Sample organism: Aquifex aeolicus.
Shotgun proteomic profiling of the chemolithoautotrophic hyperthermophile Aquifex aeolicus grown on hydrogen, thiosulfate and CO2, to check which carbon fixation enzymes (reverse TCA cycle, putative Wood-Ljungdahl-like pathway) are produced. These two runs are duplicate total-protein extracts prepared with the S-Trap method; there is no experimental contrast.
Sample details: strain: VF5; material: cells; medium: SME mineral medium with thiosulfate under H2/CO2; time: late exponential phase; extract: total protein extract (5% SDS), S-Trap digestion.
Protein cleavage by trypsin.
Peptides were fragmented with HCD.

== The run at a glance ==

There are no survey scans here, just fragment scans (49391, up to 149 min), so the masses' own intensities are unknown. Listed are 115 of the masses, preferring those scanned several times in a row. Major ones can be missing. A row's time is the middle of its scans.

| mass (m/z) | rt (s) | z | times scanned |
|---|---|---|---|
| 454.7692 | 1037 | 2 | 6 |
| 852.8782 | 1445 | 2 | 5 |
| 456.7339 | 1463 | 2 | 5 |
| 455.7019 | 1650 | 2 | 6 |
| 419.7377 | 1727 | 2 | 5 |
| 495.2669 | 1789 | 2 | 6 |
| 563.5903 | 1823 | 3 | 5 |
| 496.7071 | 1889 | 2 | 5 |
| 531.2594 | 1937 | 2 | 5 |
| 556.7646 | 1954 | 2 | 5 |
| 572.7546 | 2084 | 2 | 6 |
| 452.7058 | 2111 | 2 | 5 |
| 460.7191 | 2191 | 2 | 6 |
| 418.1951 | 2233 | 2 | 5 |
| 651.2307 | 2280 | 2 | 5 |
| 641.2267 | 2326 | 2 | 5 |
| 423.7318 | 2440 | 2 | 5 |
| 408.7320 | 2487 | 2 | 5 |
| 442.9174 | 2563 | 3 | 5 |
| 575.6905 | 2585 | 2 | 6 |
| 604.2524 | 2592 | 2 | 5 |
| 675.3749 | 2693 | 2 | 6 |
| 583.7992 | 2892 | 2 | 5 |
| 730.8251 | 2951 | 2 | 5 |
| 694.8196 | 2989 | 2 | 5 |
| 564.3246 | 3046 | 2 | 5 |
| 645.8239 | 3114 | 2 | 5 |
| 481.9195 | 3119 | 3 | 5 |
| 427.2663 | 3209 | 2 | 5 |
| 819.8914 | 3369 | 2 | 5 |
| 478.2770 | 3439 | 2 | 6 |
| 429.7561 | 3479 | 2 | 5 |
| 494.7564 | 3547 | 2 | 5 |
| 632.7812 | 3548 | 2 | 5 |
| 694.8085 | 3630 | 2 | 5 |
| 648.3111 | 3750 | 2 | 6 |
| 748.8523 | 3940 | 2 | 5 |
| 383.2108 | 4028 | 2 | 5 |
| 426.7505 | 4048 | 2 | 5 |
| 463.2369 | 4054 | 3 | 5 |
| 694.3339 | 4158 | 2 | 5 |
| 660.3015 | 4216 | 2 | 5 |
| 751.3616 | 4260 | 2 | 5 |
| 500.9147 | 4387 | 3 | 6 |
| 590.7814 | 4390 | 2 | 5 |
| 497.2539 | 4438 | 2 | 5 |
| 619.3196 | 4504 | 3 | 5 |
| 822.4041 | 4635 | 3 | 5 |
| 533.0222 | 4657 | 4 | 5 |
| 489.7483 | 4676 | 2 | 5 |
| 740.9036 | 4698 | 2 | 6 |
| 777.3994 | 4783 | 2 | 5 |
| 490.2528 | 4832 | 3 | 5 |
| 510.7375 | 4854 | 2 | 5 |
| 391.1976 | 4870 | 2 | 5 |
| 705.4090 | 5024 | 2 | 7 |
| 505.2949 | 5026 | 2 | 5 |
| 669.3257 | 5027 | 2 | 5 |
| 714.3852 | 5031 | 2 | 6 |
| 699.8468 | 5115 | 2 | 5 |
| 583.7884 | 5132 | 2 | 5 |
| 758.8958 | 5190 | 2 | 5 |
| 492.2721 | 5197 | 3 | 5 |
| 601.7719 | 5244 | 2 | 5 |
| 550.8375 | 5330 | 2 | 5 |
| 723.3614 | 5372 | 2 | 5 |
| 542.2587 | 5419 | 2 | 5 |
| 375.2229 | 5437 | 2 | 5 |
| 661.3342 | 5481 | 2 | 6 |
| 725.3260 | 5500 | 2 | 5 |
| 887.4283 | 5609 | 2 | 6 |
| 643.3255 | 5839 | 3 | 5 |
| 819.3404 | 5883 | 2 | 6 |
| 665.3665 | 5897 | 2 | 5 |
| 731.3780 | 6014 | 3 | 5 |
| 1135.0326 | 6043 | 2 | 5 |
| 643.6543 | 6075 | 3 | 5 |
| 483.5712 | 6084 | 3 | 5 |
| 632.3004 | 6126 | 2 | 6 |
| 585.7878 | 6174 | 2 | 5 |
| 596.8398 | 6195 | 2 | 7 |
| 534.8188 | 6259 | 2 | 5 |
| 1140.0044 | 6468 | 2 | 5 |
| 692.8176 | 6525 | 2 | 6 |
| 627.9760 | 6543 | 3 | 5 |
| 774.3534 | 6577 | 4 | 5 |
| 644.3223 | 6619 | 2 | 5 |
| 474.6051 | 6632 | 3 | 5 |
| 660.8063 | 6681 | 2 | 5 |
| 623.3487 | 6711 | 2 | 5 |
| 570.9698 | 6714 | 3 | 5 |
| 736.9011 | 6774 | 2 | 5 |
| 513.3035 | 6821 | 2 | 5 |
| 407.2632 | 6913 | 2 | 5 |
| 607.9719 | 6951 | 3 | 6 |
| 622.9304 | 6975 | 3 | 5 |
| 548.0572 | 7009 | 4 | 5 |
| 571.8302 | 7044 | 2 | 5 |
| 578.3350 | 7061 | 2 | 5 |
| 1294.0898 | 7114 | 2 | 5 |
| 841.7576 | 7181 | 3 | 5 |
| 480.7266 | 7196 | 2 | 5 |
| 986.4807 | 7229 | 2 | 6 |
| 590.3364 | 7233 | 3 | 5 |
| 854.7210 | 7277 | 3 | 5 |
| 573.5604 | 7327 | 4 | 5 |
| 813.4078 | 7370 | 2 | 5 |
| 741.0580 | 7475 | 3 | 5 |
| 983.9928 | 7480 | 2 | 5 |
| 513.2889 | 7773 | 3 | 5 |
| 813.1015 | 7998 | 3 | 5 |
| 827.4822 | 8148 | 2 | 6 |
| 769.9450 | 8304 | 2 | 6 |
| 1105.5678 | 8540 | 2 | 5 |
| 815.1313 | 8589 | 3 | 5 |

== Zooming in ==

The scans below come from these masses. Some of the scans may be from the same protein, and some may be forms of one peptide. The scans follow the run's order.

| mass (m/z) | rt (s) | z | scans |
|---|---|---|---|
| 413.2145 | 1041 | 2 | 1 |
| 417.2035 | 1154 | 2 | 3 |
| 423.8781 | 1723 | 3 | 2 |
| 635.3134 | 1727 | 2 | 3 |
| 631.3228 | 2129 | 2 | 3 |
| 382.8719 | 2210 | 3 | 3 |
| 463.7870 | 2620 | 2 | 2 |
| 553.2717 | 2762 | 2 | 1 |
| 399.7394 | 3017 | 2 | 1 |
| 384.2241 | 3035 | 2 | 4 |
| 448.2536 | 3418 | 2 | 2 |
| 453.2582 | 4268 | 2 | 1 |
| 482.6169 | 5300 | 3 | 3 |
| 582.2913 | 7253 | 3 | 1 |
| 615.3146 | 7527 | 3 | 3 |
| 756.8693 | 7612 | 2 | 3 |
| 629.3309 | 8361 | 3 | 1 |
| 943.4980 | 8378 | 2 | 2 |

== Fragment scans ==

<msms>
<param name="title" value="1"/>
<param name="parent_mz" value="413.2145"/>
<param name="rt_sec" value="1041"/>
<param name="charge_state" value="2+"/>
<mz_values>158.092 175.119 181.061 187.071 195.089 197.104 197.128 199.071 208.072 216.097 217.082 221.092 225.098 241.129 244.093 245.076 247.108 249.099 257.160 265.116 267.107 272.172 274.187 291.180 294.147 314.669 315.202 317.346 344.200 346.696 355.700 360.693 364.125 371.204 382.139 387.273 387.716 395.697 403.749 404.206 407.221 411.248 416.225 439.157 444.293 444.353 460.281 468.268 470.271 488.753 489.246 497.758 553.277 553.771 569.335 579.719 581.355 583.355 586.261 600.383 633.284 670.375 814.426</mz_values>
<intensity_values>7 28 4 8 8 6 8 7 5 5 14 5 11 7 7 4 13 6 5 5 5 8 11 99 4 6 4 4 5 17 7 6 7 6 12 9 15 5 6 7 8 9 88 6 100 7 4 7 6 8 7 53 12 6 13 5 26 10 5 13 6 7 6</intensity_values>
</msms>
Top hit: DEHGIVR
How sure: 99%
Could also be: n/a
Matched peaks: 158.092 -> y(1)-NH3, 175.119 -> y(1), 195.089 -> int. HG, 217.082 -> a(2), 245.076 -> b(2), 249.099 -> int. EH-H2O, 257.160 -> y(2)-NH3, 267.107 -> int. EH, 274.187 -> y(2), 291.180 -> y(5)^2, 346.696 -> y(6)-H2O^2, 355.700 -> y(6)^2, 364.125 -> b(3)-H2O, 382.139 -> b(3), 387.273 -> y(3), 404.206 -> p-H2O^2, 439.157 -> b(4), 444.293 -> y(4), 581.355 -> y(5)

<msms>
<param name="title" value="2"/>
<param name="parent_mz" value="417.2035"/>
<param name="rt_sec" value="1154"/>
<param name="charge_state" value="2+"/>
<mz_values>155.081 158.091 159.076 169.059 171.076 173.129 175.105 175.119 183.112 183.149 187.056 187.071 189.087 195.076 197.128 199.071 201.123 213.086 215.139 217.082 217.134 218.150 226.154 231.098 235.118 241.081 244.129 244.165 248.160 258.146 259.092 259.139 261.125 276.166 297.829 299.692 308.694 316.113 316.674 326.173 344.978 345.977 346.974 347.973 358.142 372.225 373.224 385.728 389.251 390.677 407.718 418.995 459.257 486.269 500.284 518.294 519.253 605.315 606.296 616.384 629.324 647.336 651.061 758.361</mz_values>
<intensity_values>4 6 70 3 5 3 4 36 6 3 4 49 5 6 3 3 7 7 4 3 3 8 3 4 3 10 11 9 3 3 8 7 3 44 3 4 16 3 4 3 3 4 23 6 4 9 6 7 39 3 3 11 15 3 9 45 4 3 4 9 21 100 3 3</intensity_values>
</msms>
Top hit: GEEEITR
How sure: 99%
Could also be: n/a
Matched peaks: 158.091 -> y(1)-NH3, 159.076 -> a(2), 169.059 -> b(2)-H2O, 175.119 -> y(1), 187.071 -> b(2), 197.128 -> int. IT-H2O, 215.139 -> int. IT, 231.098 -> int. EE-CO, 241.081 -> int. EE-H2O, 259.092 -> int. EE, 259.139 -> y(2)-NH3, 276.166 -> y(2), 316.113 -> b(3), 372.225 -> y(3)-NH3, 389.251 -> y(3), 500.284 -> y(4)-H2O, 518.294 -> y(4), 629.324 -> y(5)-H2O, 647.336 -> y(5), 758.361 -> y(6)-H2O

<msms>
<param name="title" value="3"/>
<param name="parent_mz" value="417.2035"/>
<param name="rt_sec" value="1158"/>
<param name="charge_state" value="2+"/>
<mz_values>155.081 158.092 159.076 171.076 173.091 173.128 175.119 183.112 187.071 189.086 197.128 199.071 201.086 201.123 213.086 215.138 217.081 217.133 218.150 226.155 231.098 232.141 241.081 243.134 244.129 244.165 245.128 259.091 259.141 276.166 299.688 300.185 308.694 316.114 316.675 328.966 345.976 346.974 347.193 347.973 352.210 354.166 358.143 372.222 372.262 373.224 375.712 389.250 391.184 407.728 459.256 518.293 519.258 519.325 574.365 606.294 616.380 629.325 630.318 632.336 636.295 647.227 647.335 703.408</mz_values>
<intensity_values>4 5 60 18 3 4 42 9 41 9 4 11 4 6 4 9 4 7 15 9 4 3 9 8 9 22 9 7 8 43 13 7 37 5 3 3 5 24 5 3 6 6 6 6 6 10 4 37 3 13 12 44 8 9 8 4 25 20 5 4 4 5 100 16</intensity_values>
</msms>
The same precursor as scan 2 and at about the same time. The peaks in common include scan 2's b(2), b(3), y(1), y(2), y(3), y(4) and y(5).
Top hit: GEEEITR
How sure: 98%
Could also be: n/a
Matched peaks: 158.092 -> y(1)-NH3, 159.076 -> a(2), 175.119 -> y(1), 187.071 -> b(2), 197.128 -> int. IT-H2O, 215.138 -> int. IT, 231.098 -> int. EE-CO, 241.081 -> int. EE-H2O, 243.134 -> int. EI, 259.091 -> int. EE, 259.141 -> y(2)-NH3, 276.166 -> y(2), 316.114 -> b(3), 372.222 -> y(3)-NH3, 389.250 -> y(3), 518.293 -> y(4), 629.325 -> y(5)-H2O, 647.335 -> y(5)

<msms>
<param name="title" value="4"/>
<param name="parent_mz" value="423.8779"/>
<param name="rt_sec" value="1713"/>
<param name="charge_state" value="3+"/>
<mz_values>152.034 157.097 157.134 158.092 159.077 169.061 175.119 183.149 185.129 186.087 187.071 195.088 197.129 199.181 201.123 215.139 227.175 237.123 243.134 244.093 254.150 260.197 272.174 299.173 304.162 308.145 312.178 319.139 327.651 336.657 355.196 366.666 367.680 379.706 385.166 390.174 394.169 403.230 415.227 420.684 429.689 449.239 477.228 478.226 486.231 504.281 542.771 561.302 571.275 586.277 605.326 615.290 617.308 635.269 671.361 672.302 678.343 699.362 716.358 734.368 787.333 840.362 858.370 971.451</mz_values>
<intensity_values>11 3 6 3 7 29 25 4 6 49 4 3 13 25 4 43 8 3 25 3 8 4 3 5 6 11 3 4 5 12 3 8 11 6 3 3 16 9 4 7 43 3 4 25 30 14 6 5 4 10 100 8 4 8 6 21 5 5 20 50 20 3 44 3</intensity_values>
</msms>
Top hit: GQIIADGHSTDR
How sure: 99%
Could also be: n/a
Matched peaks: 157.134 -> int. IA-CO, 158.092 -> a(2), 159.077 -> int. AD-CO, 169.061 -> b(2)-NH3, 175.119 -> y(1), 185.129 -> int. IA, 186.087 -> b(2), 187.071 -> int. AD, 195.088 -> int. GH, 199.181 -> int. II-CO, 227.175 -> int. II, 244.093 -> int. ADG, 299.173 -> b(3), 308.145 -> y(5)^2, 327.651 -> y(6)-H2O^2, 336.657 -> y(6)^2, 385.166 -> y(7)-H2O^2, 394.169 -> y(7)^2, 420.684 -> y(8)-H2O^2, 429.689 -> y(8)^2, 477.228 -> y(9)-H2O^2, 478.226 -> y(4), 486.231 -> y(9)^2, 542.771 -> y(10)^2, 615.290 -> y(5), 672.302 -> y(6), 787.333 -> y(7), 840.362 -> y(8)-H2O, 858.370 -> y(8), 971.451 -> y(9)
Likely co-fragmented peptide: IETTVER, 2+, precursor 424.23. Ions: 243.134 -> b(2), 304.162 -> y(2), 403.230 -> y(3), 504.281 -> y(4), 605.326 -> y(5), 734.368 -> y(6)

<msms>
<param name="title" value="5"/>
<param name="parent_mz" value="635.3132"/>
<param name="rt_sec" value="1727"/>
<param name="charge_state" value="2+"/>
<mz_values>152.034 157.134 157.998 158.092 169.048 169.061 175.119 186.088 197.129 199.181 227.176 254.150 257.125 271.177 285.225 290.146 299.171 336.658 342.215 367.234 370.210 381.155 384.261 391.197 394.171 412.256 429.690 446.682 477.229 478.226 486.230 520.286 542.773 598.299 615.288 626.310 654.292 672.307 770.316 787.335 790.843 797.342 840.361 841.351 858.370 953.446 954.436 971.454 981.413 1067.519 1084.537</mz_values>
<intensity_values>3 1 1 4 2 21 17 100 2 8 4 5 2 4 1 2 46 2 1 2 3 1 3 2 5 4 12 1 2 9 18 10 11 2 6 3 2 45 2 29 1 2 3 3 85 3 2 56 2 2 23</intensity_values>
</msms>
The same neutral mass as scan 4, in a different charge state and at about the same time. The peaks in common include that scan's y(6)^2, y(7), y(7)^2, y(8), y(8)^2, y(9), y(9)^2 and y(10)^2.
Top hit: GQIIADGHSTDR
How sure: 99%
Could also be: n/a
Matched peaks: 158.092 -> a(2), 169.061 -> b(2)-NH3, 175.119 -> y(1), 186.088 -> b(2), 199.181 -> int. II-CO, 227.176 -> int. II, 271.177 -> a(3), 290.146 -> y(2), 299.171 -> b(3), 336.658 -> y(6)^2, 381.155 -> int. ADGH, 384.261 -> a(4), 391.197 -> y(3), 394.171 -> y(7)^2, 412.256 -> b(4), 429.690 -> y(8)^2, 477.229 -> y(9)-H2O^2, 478.226 -> y(4), 486.230 -> y(9)^2, 542.773 -> y(10)^2, 615.288 -> y(5), 626.310 -> p-H2O^2, 654.292 -> y(6)-H2O, 672.307 -> y(6), 787.335 -> y(7), 840.361 -> y(8)-H2O, 841.351 -> y(8)-NH3, 858.370 -> y(8), 953.446 -> y(9)-H2O, 954.436 -> y(9)-NH3, 971.454 -> y(9), 1067.519 -> y(10)-NH3, 1084.537 -> y(10)

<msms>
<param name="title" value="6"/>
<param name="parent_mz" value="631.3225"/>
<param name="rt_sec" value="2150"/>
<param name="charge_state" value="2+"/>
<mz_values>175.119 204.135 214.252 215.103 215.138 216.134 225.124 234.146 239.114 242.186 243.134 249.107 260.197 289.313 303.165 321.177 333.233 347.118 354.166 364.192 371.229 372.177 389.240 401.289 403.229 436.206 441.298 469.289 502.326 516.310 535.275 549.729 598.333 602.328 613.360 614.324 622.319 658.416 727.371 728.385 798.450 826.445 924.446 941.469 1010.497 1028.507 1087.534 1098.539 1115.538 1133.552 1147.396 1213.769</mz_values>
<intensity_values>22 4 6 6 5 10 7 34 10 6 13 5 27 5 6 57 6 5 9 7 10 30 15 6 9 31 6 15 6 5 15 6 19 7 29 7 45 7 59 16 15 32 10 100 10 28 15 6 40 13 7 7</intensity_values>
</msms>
Top hit: RGGVVEEVDSSK
How sure: 99%
Could also be: n/a
Matched peaks: 215.103 -> int. VD, 216.134 -> y(2)-H2O, 234.146 -> y(2), 303.165 -> y(3)-H2O, 321.177 -> y(3), 364.192 -> b(7)^2, 436.206 -> y(4), 441.298 -> a(5), 469.289 -> b(5), 535.275 -> y(5), 598.333 -> b(6), 622.319 -> p-H2O^2, 727.371 -> b(7), 798.450 -> a(8), 826.445 -> b(8), 924.446 -> b(9)-NH3, 941.469 -> b(9), 1010.497 -> b(10)-H2O, 1028.507 -> b(10), 1087.534 -> y(11)-H2O, 1115.538 -> b(11)

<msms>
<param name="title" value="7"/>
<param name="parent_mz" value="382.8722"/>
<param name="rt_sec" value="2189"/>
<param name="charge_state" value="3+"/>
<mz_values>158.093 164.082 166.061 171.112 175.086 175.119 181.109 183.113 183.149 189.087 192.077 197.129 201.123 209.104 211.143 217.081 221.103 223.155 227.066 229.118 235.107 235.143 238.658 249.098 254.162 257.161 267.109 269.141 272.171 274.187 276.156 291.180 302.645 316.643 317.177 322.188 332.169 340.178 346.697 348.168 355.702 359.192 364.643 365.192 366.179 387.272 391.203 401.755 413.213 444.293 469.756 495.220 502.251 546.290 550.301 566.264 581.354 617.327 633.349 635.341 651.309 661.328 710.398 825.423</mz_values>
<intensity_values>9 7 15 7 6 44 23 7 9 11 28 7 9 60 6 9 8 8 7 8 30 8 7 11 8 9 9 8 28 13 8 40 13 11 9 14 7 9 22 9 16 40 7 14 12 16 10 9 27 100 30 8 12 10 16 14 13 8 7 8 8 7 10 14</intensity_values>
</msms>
Against scan 1, the neutral mass is about 321.18 Da heavier. Shared peaks include that scan's y(1), y(2), y(3), y(4), y(5), y(5)^2 and y(6)^2.
Top hit: AHLDEHGIVR
How sure: 99%
Could also be: n/a
Matched peaks: 158.093 -> y(1)-NH3, 171.112 -> int. GI, 175.119 -> y(1), 181.109 -> a(2), 201.123 -> int. LD-CO, 209.104 -> b(2), 229.118 -> int. LD, 249.098 -> int. EH-H2O, 257.161 -> y(2)-NH3, 267.109 -> int. EH, 274.187 -> y(2), 291.180 -> y(5)^2, 322.188 -> b(3), 346.697 -> y(6)-H2O^2, 355.702 -> y(6)^2, 359.192 -> y(9)^3, 366.179 -> int. HLD, 387.272 -> y(3), 413.213 -> y(7)^2, 444.293 -> y(4), 469.756 -> y(8)^2, 495.220 -> int. HLDE, 581.354 -> y(5), 710.398 -> y(6), 825.423 -> y(7)

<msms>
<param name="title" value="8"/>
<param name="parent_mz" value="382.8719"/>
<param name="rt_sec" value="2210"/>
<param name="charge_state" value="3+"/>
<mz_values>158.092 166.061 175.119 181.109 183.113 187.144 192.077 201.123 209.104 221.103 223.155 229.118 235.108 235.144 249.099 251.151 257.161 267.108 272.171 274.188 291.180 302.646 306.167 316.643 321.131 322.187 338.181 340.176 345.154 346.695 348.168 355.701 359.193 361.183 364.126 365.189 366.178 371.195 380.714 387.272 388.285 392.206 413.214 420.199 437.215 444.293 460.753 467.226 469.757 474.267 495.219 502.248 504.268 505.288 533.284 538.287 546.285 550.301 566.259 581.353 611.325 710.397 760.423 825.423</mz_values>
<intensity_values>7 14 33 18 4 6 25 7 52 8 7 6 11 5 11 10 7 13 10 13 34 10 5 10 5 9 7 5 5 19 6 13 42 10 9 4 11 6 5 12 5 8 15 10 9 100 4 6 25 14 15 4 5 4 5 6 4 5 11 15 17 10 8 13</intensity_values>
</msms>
Same precursor as scan 7 and at about the same time. Shared peaks include scan 7's y(5), y(5)^2, y(6), y(6)^2, y(7), y(7)^2, y(8)^2 and y(9)^3.
Top hit: AHLDEHGIVR
How sure: 99%
Could also be: n/a
Matched peaks: 158.092 -> y(1)-NH3, 175.119 -> y(1), 181.109 -> a(2), 201.123 -> int. LD-CO, 209.104 -> b(2), 223.155 -> int. HL-CO, 229.118 -> int. LD, 249.099 -> int. EH-H2O, 251.151 -> int. HL, 257.161 -> y(2)-NH3, 267.108 -> int. EH, 274.188 -> y(2), 291.180 -> y(5)^2, 322.187 -> b(3), 346.695 -> y(6)-H2O^2, 355.701 -> y(6)^2, 359.193 -> y(9)^3, 366.178 -> int. HLD, 387.272 -> y(3), 413.214 -> y(7)^2, 437.215 -> b(4), 444.293 -> y(4), 460.753 -> y(8)-H2O^2, 469.757 -> y(8)^2, 495.219 -> int. HLDE, 538.287 -> y(9)^2, 566.259 -> b(5), 581.353 -> y(5), 710.397 -> y(6), 825.423 -> y(7)

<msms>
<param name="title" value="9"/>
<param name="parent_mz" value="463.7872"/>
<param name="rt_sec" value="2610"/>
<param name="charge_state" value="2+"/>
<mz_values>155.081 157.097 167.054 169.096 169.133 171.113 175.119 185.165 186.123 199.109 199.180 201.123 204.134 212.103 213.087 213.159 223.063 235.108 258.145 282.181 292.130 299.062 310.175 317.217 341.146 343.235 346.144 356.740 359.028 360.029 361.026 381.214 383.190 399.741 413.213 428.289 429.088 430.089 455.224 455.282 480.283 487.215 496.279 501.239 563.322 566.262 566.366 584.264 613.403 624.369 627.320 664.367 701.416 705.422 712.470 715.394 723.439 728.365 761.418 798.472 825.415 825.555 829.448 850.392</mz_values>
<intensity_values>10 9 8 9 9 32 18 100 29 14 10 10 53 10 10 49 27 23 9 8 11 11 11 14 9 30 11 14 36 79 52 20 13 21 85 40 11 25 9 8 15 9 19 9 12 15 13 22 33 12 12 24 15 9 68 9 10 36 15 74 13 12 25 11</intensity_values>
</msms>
Top hit: KPGDILVGK
How sure: 55%
Could also be: other (45%)
Matched peaks: 186.123 -> y(2)-H2O, 204.134 -> y(2), 399.741 -> y(8)^2, 624.369 -> b(6), 701.416 -> y(7), 705.422 -> b(7)-H2O, 723.439 -> b(7), 798.472 -> y(8)

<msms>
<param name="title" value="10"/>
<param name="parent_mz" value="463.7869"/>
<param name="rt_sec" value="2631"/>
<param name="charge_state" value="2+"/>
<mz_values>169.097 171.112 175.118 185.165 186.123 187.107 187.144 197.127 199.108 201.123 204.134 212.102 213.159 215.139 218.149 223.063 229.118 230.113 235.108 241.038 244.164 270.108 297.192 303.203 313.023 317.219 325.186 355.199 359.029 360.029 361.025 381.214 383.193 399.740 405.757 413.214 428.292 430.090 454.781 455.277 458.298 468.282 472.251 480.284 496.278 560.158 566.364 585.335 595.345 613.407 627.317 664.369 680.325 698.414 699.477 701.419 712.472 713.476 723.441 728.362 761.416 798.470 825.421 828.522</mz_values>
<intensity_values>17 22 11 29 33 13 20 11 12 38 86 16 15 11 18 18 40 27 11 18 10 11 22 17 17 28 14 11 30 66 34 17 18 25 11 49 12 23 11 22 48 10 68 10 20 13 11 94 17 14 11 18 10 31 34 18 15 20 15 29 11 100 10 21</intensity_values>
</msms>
Top hit: KPGDILVGK
How sure: 95%
Could also be: n/a
Matched peaks: 186.123 -> y(2)-H2O, 187.107 -> y(2)-NH3, 204.134 -> y(2), 303.203 -> y(3), 399.740 -> y(8)^2, 454.781 -> p-H2O^2, 455.277 -> p-NH3^2, 701.419 -> y(7), 723.441 -> b(7), 798.470 -> y(8)

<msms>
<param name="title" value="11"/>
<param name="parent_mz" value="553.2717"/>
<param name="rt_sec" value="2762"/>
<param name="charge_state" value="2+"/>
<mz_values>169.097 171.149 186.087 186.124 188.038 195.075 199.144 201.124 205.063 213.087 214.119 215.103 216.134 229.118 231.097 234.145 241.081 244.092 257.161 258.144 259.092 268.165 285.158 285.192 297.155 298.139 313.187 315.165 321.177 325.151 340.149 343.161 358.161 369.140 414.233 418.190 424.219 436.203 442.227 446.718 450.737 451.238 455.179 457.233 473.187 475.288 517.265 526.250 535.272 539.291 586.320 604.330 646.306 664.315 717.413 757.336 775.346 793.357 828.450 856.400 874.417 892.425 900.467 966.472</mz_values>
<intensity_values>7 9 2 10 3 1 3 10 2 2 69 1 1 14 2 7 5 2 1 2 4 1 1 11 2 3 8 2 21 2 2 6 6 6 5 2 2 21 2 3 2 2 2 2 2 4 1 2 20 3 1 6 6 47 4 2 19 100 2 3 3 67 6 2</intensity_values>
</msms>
Compared with scan 6, this peptide measures about 156.10 Da lighter. The peaks in common include scan 6's y(2), y(3), y(4) and y(5). Shifted by that mass: that scan's b(5) to 313.187 (b(4) here), b(6) to 442.227 (b(5) here).
Top hit: GGVVEEVDSSK
How sure: 99%
Could also be: n/a
Matched peaks: 171.149 -> int. VV-CO, 186.124 -> a(3), 199.144 -> int. VV, 201.124 -> int. VE-CO, 214.119 -> b(3), 215.103 -> int. VD, 216.134 -> y(2)-H2O, 229.118 -> int. VE, 231.097 -> int. EE-CO, 234.145 -> y(2), 241.081 -> int. EE-H2O, 259.092 -> int. EE, 285.192 -> a(4), 313.187 -> b(4), 321.177 -> y(3), 340.149 -> int. VEE-H2O, 358.161 -> int. VEE, 414.233 -> a(5), 418.190 -> y(4)-H2O, 424.219 -> b(5)-H2O, 436.203 -> y(4), 442.227 -> b(5), 446.718 -> y(8)^2, 473.187 -> int. EEVD, 517.265 -> y(5)-H2O, 535.272 -> y(5), 646.306 -> y(6)-H2O, 664.315 -> y(6), 775.346 -> y(7)-H2O, 793.357 -> y(7), 874.417 -> y(8)-H2O, 892.425 -> y(8)

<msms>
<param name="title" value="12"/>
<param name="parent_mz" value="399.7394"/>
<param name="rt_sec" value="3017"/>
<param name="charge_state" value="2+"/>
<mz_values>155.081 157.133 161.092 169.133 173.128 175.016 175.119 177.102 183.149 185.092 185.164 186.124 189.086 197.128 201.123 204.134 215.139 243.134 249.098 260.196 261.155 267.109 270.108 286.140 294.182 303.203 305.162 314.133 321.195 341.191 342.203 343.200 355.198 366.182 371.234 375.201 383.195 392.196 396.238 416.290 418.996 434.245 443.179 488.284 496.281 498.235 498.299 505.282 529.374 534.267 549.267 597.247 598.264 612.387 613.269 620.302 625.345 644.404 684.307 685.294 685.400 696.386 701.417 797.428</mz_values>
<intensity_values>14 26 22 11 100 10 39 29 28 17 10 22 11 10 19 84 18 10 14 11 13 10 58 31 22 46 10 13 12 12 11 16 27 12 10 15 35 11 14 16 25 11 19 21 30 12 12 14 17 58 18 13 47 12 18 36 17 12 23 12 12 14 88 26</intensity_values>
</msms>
Relative to scan 10, the neutral mass is about 128.10 Da lighter. Recurring here: scan 10's y(2), y(3) and y(7).
Top hit: PGDILVGK
How sure: 99%
Could also be: n/a
Matched peaks: 155.081 -> b(2), 186.124 -> y(2)-H2O, 204.134 -> y(2), 270.108 -> b(3), 286.140 -> int. GDI, 303.203 -> y(3), 342.203 -> y(7)-H2O^2, 355.198 -> a(4), 383.195 -> b(4), 416.290 -> y(4), 496.281 -> b(5), 529.374 -> y(5), 644.404 -> y(6), 701.417 -> y(7)

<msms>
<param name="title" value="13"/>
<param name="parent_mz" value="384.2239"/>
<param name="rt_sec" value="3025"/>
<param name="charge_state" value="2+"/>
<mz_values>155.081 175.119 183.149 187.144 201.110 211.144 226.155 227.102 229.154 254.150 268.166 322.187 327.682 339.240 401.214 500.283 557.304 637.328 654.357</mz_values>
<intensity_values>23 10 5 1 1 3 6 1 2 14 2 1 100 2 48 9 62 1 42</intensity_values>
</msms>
Top hit: IPGVPER
How sure: 99%
Could also be: n/a
Matched peaks: 155.081 -> int. PG, 175.119 -> y(1), 183.149 -> a(2), 211.144 -> b(2), 227.102 -> int. PE, 254.150 -> int. PGV, 268.166 -> b(3), 327.682 -> y(6)^2, 401.214 -> y(3), 500.283 -> y(4), 557.304 -> y(5), 637.328 -> y(6)-NH3, 654.357 -> y(6)

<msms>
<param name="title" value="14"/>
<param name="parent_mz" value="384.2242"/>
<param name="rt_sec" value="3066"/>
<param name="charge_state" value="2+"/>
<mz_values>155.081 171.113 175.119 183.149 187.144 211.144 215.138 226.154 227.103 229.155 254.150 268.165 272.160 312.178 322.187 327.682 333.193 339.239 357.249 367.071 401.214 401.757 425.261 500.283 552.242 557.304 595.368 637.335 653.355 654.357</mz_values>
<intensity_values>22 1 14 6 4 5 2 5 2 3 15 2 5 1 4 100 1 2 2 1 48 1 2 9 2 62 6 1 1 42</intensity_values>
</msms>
Same precursor as scan 13. The peaks in common include that scan's b(2), b(3), y(1), y(3), y(4), y(5), y(6) and y(6)^2.
Top hit: IPGVPER
How sure: 99%
Could also be: n/a
Matched peaks: 155.081 -> int. PG, 175.119 -> y(1), 183.149 -> a(2), 211.144 -> b(2), 227.103 -> int. PE, 254.150 -> int. PGV, 268.165 -> b(3), 327.682 -> y(6)^2, 401.214 -> y(3), 500.283 -> y(4), 557.304 -> y(5), 637.335 -> y(6)-NH3, 654.357 -> y(6)

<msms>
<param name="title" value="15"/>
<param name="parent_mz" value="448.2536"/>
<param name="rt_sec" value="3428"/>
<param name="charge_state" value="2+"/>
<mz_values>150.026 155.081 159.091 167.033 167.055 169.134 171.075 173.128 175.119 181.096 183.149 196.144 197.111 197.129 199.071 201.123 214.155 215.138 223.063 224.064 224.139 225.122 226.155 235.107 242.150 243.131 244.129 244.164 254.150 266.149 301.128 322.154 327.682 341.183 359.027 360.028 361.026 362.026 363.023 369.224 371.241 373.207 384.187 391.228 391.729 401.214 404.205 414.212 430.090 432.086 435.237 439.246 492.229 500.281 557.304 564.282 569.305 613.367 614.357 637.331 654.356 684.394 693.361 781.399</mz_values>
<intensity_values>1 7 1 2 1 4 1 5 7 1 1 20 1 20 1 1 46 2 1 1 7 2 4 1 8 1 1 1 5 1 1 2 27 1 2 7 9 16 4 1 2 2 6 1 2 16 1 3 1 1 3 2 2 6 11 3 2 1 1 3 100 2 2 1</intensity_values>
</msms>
Compared with scan 14, this peptide measures about 128.06 Da heavier. Recurring here: scan 14's y(1), y(3), y(4), y(5), y(6) and y(6)^2.
Top hit: QIPGVPER
How sure: 99%
Could also be: n/a
Matched peaks: 155.081 -> int. PG, 169.134 -> int. VP-CO, 175.119 -> y(1), 197.129 -> int. VP, 214.155 -> a(2), 224.139 -> b(2)-H2O, 225.122 -> b(2)-NH3, 242.150 -> b(2), 254.150 -> int. PGV, 327.682 -> y(6)^2, 384.187 -> y(3)-NH3, 401.214 -> y(3), 439.246 -> p-H2O^2, 500.281 -> y(4), 557.304 -> y(5), 637.331 -> y(6)-NH3, 654.356 -> y(6)

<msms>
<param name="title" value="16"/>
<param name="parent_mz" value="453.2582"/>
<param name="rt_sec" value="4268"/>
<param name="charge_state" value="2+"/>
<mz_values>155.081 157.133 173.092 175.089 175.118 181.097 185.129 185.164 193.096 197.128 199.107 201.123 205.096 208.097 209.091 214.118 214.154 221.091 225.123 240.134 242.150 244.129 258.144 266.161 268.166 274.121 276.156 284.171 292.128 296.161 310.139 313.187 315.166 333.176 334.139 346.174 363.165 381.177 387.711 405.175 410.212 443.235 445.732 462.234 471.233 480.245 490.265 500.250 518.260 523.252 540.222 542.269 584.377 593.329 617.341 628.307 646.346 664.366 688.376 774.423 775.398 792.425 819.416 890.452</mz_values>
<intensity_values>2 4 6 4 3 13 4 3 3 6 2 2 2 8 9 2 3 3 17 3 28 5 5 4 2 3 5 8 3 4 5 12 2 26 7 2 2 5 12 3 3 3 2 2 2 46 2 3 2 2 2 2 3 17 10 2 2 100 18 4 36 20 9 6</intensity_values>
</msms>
Top hit: LQAIFGEK
How sure: 99%
Could also be: n/a
Matched peaks: 157.133 -> int. AI-CO, 185.129 -> int. AI, 205.096 -> int. FG, 214.154 -> a(2), 225.123 -> b(2)-NH3, 242.150 -> b(2), 258.144 -> y(2)-H2O, 276.156 -> y(2), 296.161 -> b(3)-NH3, 313.187 -> b(3), 315.166 -> y(3)-H2O, 333.176 -> y(3), 334.139 -> int. FGE, 387.711 -> y(7)-H2O^2, 462.234 -> y(4)-H2O, 480.245 -> y(4), 593.329 -> y(5), 664.366 -> y(6), 775.398 -> y(7)-NH3, 792.425 -> y(7)

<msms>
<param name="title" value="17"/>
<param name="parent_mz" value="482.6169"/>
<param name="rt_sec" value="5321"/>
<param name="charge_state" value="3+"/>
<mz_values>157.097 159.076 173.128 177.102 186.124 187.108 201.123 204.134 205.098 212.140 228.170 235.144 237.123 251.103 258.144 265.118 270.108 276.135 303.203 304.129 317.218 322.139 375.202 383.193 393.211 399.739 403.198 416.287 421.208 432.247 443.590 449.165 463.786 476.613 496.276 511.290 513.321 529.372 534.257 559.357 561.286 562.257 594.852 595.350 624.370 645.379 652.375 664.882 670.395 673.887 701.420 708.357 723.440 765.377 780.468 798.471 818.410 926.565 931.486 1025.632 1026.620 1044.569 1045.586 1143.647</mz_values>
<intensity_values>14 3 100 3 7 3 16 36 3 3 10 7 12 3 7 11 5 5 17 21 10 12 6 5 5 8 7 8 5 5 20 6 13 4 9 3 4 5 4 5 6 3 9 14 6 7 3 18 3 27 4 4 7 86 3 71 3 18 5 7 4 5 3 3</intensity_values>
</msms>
Compared with scan 10, the neutral mass is about 519.27 Da heavier. The peaks in common include scan 10's y(2), y(3), y(7), y(8) and y(8)^2.
Top hit: VGTYVKPGDILVGK
How sure: 99%
Could also be: n/a
Matched peaks: 157.097 -> b(2), 159.076 -> int. GT, 186.124 -> y(2)-H2O, 187.108 -> y(2)-NH3, 204.134 -> y(2), 228.170 -> int. VK, 237.123 -> int. TY-CO, 258.144 -> b(3), 265.118 -> int. TY, 270.108 -> int. PGD, 303.203 -> y(3), 304.129 -> int. GTY-H2O, 322.139 -> int. GTY, 383.193 -> int. PGDI, 393.211 -> b(8)-NH3^2, 399.739 -> y(8)^2, 403.198 -> b(4)-H2O, 416.287 -> y(4), 421.208 -> b(4), 463.786 -> y(9)^2, 476.613 -> p-H2O^3, 496.276 -> int. PGDIL, 513.321 -> y(10)^2, 529.372 -> y(5), 594.852 -> y(11)^2, 645.379 -> y(12)^2, 664.882 -> y(13)-H2O^2, 673.887 -> y(13)^2, 701.420 -> y(7), 780.468 -> y(8)-H2O, 798.471 -> y(8), 926.565 -> y(9), 1025.632 -> y(10), 1143.647 -> b(11)

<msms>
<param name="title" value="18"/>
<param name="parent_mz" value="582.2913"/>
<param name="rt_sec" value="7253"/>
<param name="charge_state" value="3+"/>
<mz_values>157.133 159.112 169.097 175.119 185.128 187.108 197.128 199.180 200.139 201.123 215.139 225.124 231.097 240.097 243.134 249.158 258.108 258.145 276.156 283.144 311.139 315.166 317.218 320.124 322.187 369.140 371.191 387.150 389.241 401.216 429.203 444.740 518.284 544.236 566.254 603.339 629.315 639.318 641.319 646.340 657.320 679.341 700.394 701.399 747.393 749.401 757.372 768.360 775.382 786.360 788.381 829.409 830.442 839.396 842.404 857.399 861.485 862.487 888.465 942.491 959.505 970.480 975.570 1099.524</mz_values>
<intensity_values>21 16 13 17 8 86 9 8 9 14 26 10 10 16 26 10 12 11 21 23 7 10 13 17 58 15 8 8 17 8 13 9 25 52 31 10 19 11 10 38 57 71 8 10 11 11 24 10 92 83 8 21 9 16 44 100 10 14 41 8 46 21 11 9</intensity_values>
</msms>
Top hit: EREELEALEQELEK
How sure: 99%
Could also be: n/a
Matched peaks: 157.133 -> int. AL-CO, 185.128 -> int. AL, 215.139 -> int. EL-CO, 225.124 -> int. EL-H2O, 240.097 -> int. EQ-H2O, 243.134 -> int. EL, 258.108 -> int. EQ, 258.145 -> y(2)-H2O, 276.156 -> y(2), 369.140 -> int. EQE-H2O, 371.191 -> int. LEQ, 387.150 -> int. EQE, 389.241 -> y(3), 429.203 -> b(7)^2, 444.740 -> y(7)^2, 518.284 -> y(4), 544.236 -> b(4), 629.315 -> y(5)-NH3, 646.340 -> y(5), 657.320 -> b(5), 757.372 -> y(6)-H2O, 768.360 -> b(6)-H2O, 775.382 -> y(6), 786.360 -> b(6), 829.409 -> a(7), 839.396 -> b(7)-H2O, 857.399 -> b(7), 888.465 -> y(7), 942.491 -> a(8), 959.505 -> y(8), 970.480 -> b(8), 1099.524 -> b(9)

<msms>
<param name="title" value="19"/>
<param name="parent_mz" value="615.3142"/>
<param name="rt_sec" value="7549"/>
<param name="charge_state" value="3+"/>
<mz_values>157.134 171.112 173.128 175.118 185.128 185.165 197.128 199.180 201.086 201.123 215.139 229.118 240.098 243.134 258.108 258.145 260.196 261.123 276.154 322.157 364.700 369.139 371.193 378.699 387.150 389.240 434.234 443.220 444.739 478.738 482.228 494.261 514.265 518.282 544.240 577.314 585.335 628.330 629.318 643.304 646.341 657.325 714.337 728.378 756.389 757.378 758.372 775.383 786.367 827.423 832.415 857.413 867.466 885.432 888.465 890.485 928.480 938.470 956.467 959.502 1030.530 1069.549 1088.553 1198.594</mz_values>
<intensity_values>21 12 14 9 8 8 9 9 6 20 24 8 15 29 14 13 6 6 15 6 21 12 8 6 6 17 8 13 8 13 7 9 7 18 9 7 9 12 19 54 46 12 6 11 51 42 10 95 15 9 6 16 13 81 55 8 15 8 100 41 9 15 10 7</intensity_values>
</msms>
Relative to scan 18, this peptide measures about 99.07 Da heavier. The peaks in common include that scan's y(2), y(3), y(4), y(5), y(6), y(7), y(7)^2 and y(8). Shifted by that mass, divided by the ion's charge: that scan's b(4) to 643.304 (b(5) here), b(5) to 756.389 (b(6) here), b(6) to 885.432 (b(7) here), b(7) to 956.467 (b(8) here), b(7)^2 to 478.738 (b(8)^2 here).
Top hit: VEREELEALEQELEK
How sure: 99%
Could also be: n/a
Matched peaks: 157.134 -> int. AL-CO, 185.128 -> int. AL, 201.086 -> int. EA, 201.123 -> a(2), 215.139 -> int. EL-CO, 229.118 -> b(2), 240.098 -> int. EQ-H2O, 243.134 -> int. EL, 258.108 -> int. EQ, 258.145 -> y(2)-H2O, 276.154 -> y(2), 322.157 -> b(5)^2, 369.139 -> int. EQE-H2O, 371.193 -> int. LEQ, 378.699 -> b(6)^2, 387.150 -> int. EQE, 389.240 -> y(3), 443.220 -> b(7)^2, 444.739 -> y(7)^2, 478.738 -> b(8)^2, 514.265 -> b(4), 518.282 -> y(4), 544.240 -> int. EREE, 628.330 -> y(5)-H2O, 629.318 -> y(5)-NH3, 643.304 -> b(5), 646.341 -> y(5), 657.325 -> y(11)-NH3^2, 756.389 -> b(6), 757.378 -> y(6)-H2O, 775.383 -> y(6), 885.432 -> b(7), 888.465 -> y(7), 928.480 -> a(8), 956.467 -> b(8), 959.502 -> y(8), 1069.549 -> b(9), 1088.553 -> y(9), 1198.594 -> b(10)

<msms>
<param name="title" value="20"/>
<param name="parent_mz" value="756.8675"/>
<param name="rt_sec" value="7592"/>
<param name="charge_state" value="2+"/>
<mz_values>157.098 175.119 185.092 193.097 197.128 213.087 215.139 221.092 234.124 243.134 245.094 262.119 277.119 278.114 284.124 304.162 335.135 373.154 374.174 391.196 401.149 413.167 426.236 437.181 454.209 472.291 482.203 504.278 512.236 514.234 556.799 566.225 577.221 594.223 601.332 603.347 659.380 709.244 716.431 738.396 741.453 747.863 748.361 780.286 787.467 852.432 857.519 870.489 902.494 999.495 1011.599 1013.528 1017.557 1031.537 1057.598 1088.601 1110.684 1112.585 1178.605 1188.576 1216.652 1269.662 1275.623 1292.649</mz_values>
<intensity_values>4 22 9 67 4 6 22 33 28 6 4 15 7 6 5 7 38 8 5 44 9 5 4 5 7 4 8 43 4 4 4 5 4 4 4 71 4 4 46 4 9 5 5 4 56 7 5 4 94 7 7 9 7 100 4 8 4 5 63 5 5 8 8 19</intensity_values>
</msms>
Top hit: GYNFEDAIVISER
How sure: 99%
Could also be: n/a
Matched peaks: 175.119 -> y(1), 193.097 -> a(2), 221.092 -> b(2), 234.124 -> int. NF-CO, 262.119 -> int. NF, 277.119 -> int. FE, 278.114 -> int. YN, 304.162 -> y(2), 335.135 -> b(3), 391.196 -> y(3), 454.209 -> a(4), 482.203 -> b(4), 504.278 -> y(4), 594.223 -> b(5)-NH3, 603.347 -> y(5), 709.244 -> b(6)-NH3, 716.431 -> y(6), 747.863 -> p-H2O^2, 748.361 -> p-NH3^2, 780.286 -> b(7)-NH3, 787.467 -> y(7), 902.494 -> y(8), 1013.528 -> y(9)-H2O, 1031.537 -> y(9), 1178.605 -> y(10), 1275.623 -> y(11)-NH3, 1292.649 -> y(11)

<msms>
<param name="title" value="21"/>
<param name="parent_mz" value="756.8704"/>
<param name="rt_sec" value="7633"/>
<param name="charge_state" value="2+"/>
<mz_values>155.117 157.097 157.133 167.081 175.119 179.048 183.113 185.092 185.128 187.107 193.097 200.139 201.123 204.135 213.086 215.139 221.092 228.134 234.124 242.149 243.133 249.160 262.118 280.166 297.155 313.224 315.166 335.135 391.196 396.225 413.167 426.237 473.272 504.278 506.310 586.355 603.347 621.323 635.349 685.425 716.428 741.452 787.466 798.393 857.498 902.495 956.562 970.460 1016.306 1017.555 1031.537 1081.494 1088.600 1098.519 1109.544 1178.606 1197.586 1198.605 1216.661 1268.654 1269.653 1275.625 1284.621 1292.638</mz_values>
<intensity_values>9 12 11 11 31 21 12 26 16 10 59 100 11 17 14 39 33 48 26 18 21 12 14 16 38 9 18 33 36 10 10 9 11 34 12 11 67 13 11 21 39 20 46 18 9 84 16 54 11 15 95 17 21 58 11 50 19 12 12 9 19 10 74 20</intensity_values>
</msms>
Same precursor as scan 20. Recurring here: scan 20's y(4), y(5), y(6), y(7), y(8), y(9), y(10) and y(11).
Top hit: GYNFEDAIVISER
How sure: 99%
Could also be: n/a
Matched peaks: 175.119 -> y(1), 193.097 -> a(2), 221.092 -> b(2), 335.135 -> b(3), 391.196 -> y(3), 504.278 -> y(4), 603.347 -> y(5), 716.428 -> y(6), 787.466 -> y(7), 902.495 -> y(8), 1031.537 -> y(9), 1178.606 -> y(10), 1275.625 -> y(11)-NH3, 1292.638 -> y(11)

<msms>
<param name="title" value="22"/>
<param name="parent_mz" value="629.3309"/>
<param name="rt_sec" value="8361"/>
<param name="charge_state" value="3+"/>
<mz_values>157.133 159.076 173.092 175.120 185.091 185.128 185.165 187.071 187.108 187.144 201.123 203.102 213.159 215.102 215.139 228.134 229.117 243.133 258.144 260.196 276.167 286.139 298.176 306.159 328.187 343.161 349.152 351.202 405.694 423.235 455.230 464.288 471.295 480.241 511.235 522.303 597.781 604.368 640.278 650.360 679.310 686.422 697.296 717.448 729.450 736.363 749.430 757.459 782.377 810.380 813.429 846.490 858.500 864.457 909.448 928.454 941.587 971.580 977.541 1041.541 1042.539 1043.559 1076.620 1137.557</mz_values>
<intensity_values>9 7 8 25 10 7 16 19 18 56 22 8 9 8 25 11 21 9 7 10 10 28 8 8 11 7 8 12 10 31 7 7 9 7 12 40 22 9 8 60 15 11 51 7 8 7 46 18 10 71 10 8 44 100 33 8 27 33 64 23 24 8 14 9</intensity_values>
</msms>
Top hit: C[Carbamidomethyl]PPGVEGIVIDVQVFTR
How sure: 99%
Could also be: n/a
Matched peaks: 159.076 -> int. EG-CO, 175.120 -> y(1), 185.165 -> int. IV-CO, 187.071 -> int. EG, 187.108 -> int. DV-CO, 201.123 -> int. VE-CO, 213.159 -> int. IV, 215.102 -> int. DV, 228.134 -> int. VQ, 229.117 -> int. VE, 276.167 -> y(2), 286.139 -> int. GVE, 328.187 -> int. VID, 343.161 -> int. DVQ, 351.202 -> int. PPGV, 423.235 -> y(3), 511.235 -> b(5), 522.303 -> y(4), 640.278 -> b(6), 650.360 -> y(5), 697.296 -> b(7), 749.430 -> y(6), 810.380 -> b(8), 864.457 -> y(7), 909.448 -> b(9), 977.541 -> y(8), 1137.557 -> b(11)

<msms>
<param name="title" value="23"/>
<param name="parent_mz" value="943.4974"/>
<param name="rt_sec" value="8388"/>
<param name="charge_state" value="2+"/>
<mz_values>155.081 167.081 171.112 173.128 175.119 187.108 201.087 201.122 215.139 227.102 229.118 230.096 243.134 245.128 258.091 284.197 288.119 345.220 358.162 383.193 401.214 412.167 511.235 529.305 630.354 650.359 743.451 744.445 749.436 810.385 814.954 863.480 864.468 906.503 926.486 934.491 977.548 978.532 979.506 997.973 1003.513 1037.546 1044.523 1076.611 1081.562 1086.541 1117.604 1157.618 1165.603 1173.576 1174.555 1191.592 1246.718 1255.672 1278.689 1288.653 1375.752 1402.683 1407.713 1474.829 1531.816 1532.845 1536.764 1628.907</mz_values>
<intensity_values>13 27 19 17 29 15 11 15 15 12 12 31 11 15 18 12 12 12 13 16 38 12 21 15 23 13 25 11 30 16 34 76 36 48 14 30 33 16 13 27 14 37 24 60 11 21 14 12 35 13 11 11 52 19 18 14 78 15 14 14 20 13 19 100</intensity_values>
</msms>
Same neutral mass as scan 22, at another charge and at about the same time. The peaks in common include scan 22's b(5), b(8), y(1), y(5), y(6), y(7) and y(8).
Top hit: C[Carbamidomethyl]PPGVEGIVIDVQVFTR
How sure: 99%
Could also be: n/a
Matched peaks: 155.081 -> int. PG, 171.112 -> int. GI, 175.119 -> y(1), 201.122 -> int. VE-CO, 229.118 -> int. VE, 230.096 -> a(2), 258.091 -> b(2), 383.193 -> int. PGVE, 412.167 -> b(4), 511.235 -> b(5), 650.359 -> y(5), 749.436 -> y(6), 810.385 -> b(8), 814.954 -> y(15)^2, 863.480 -> y(16)^2, 864.468 -> y(7), 934.491 -> p-H2O^2, 977.548 -> y(8), 1076.611 -> y(9), 1246.718 -> y(11), 1375.752 -> y(12), 1474.829 -> y(13), 1628.907 -> y(15)

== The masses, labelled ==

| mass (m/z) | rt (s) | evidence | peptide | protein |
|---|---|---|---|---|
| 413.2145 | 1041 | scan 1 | DEHGIVR | rpoB |
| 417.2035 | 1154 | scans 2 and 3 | GEEEITR | rpoB |
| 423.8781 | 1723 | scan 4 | GQIIADGHSTDR | rpoB |
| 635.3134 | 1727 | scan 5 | GQIIADGHSTDR | rpoB |
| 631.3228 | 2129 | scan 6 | RGGVVEEVDSSK | rpoB |
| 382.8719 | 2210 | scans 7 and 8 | AHLDEHGIVR | rpoB |
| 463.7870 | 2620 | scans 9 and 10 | KPGDILVGK | rpoB |
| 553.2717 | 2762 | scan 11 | GGVVEEVDSSK | rpoB |
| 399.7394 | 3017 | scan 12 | PGDILVGK | rpoB |
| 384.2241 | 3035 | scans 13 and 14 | IPGVPER | rpoB |
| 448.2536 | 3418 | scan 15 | QIPGVPER | rpoB |
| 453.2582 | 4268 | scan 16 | LQAIFGEK | rpoB |
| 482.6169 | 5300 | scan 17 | VGTYVKPGDILVGK | rpoB |
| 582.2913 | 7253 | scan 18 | EREELEALEQELEK | rpoB |
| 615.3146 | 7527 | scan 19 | VEREELEALEQELEK | rpoB |
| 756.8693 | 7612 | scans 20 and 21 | GYNFEDAIVISER | rpoB |
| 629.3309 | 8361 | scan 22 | C[Carbamidomethyl]PPGVEGIVIDVQVFTR | rpoB |
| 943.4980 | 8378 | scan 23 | C[Carbamidomethyl]PPGVEGIVIDVQVFTR | rpoB |

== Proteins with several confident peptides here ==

- Scans 1, 2, 3, 4, 5, 6, 7, 8, 10, 11, 12, 13, 14, 15, 16, 17, 18, 19, 20, 21, 22 and 23: 16 peptides of DNA-directed RNA polymerase subunit beta (rpoB, O67762). These scans cover residues 801-812, 864-875, 893-905, 930-944, 947-970, 986-993, 1004-1020 and 1033-1047 of its 1468 residues. Scan 9 may belong here too.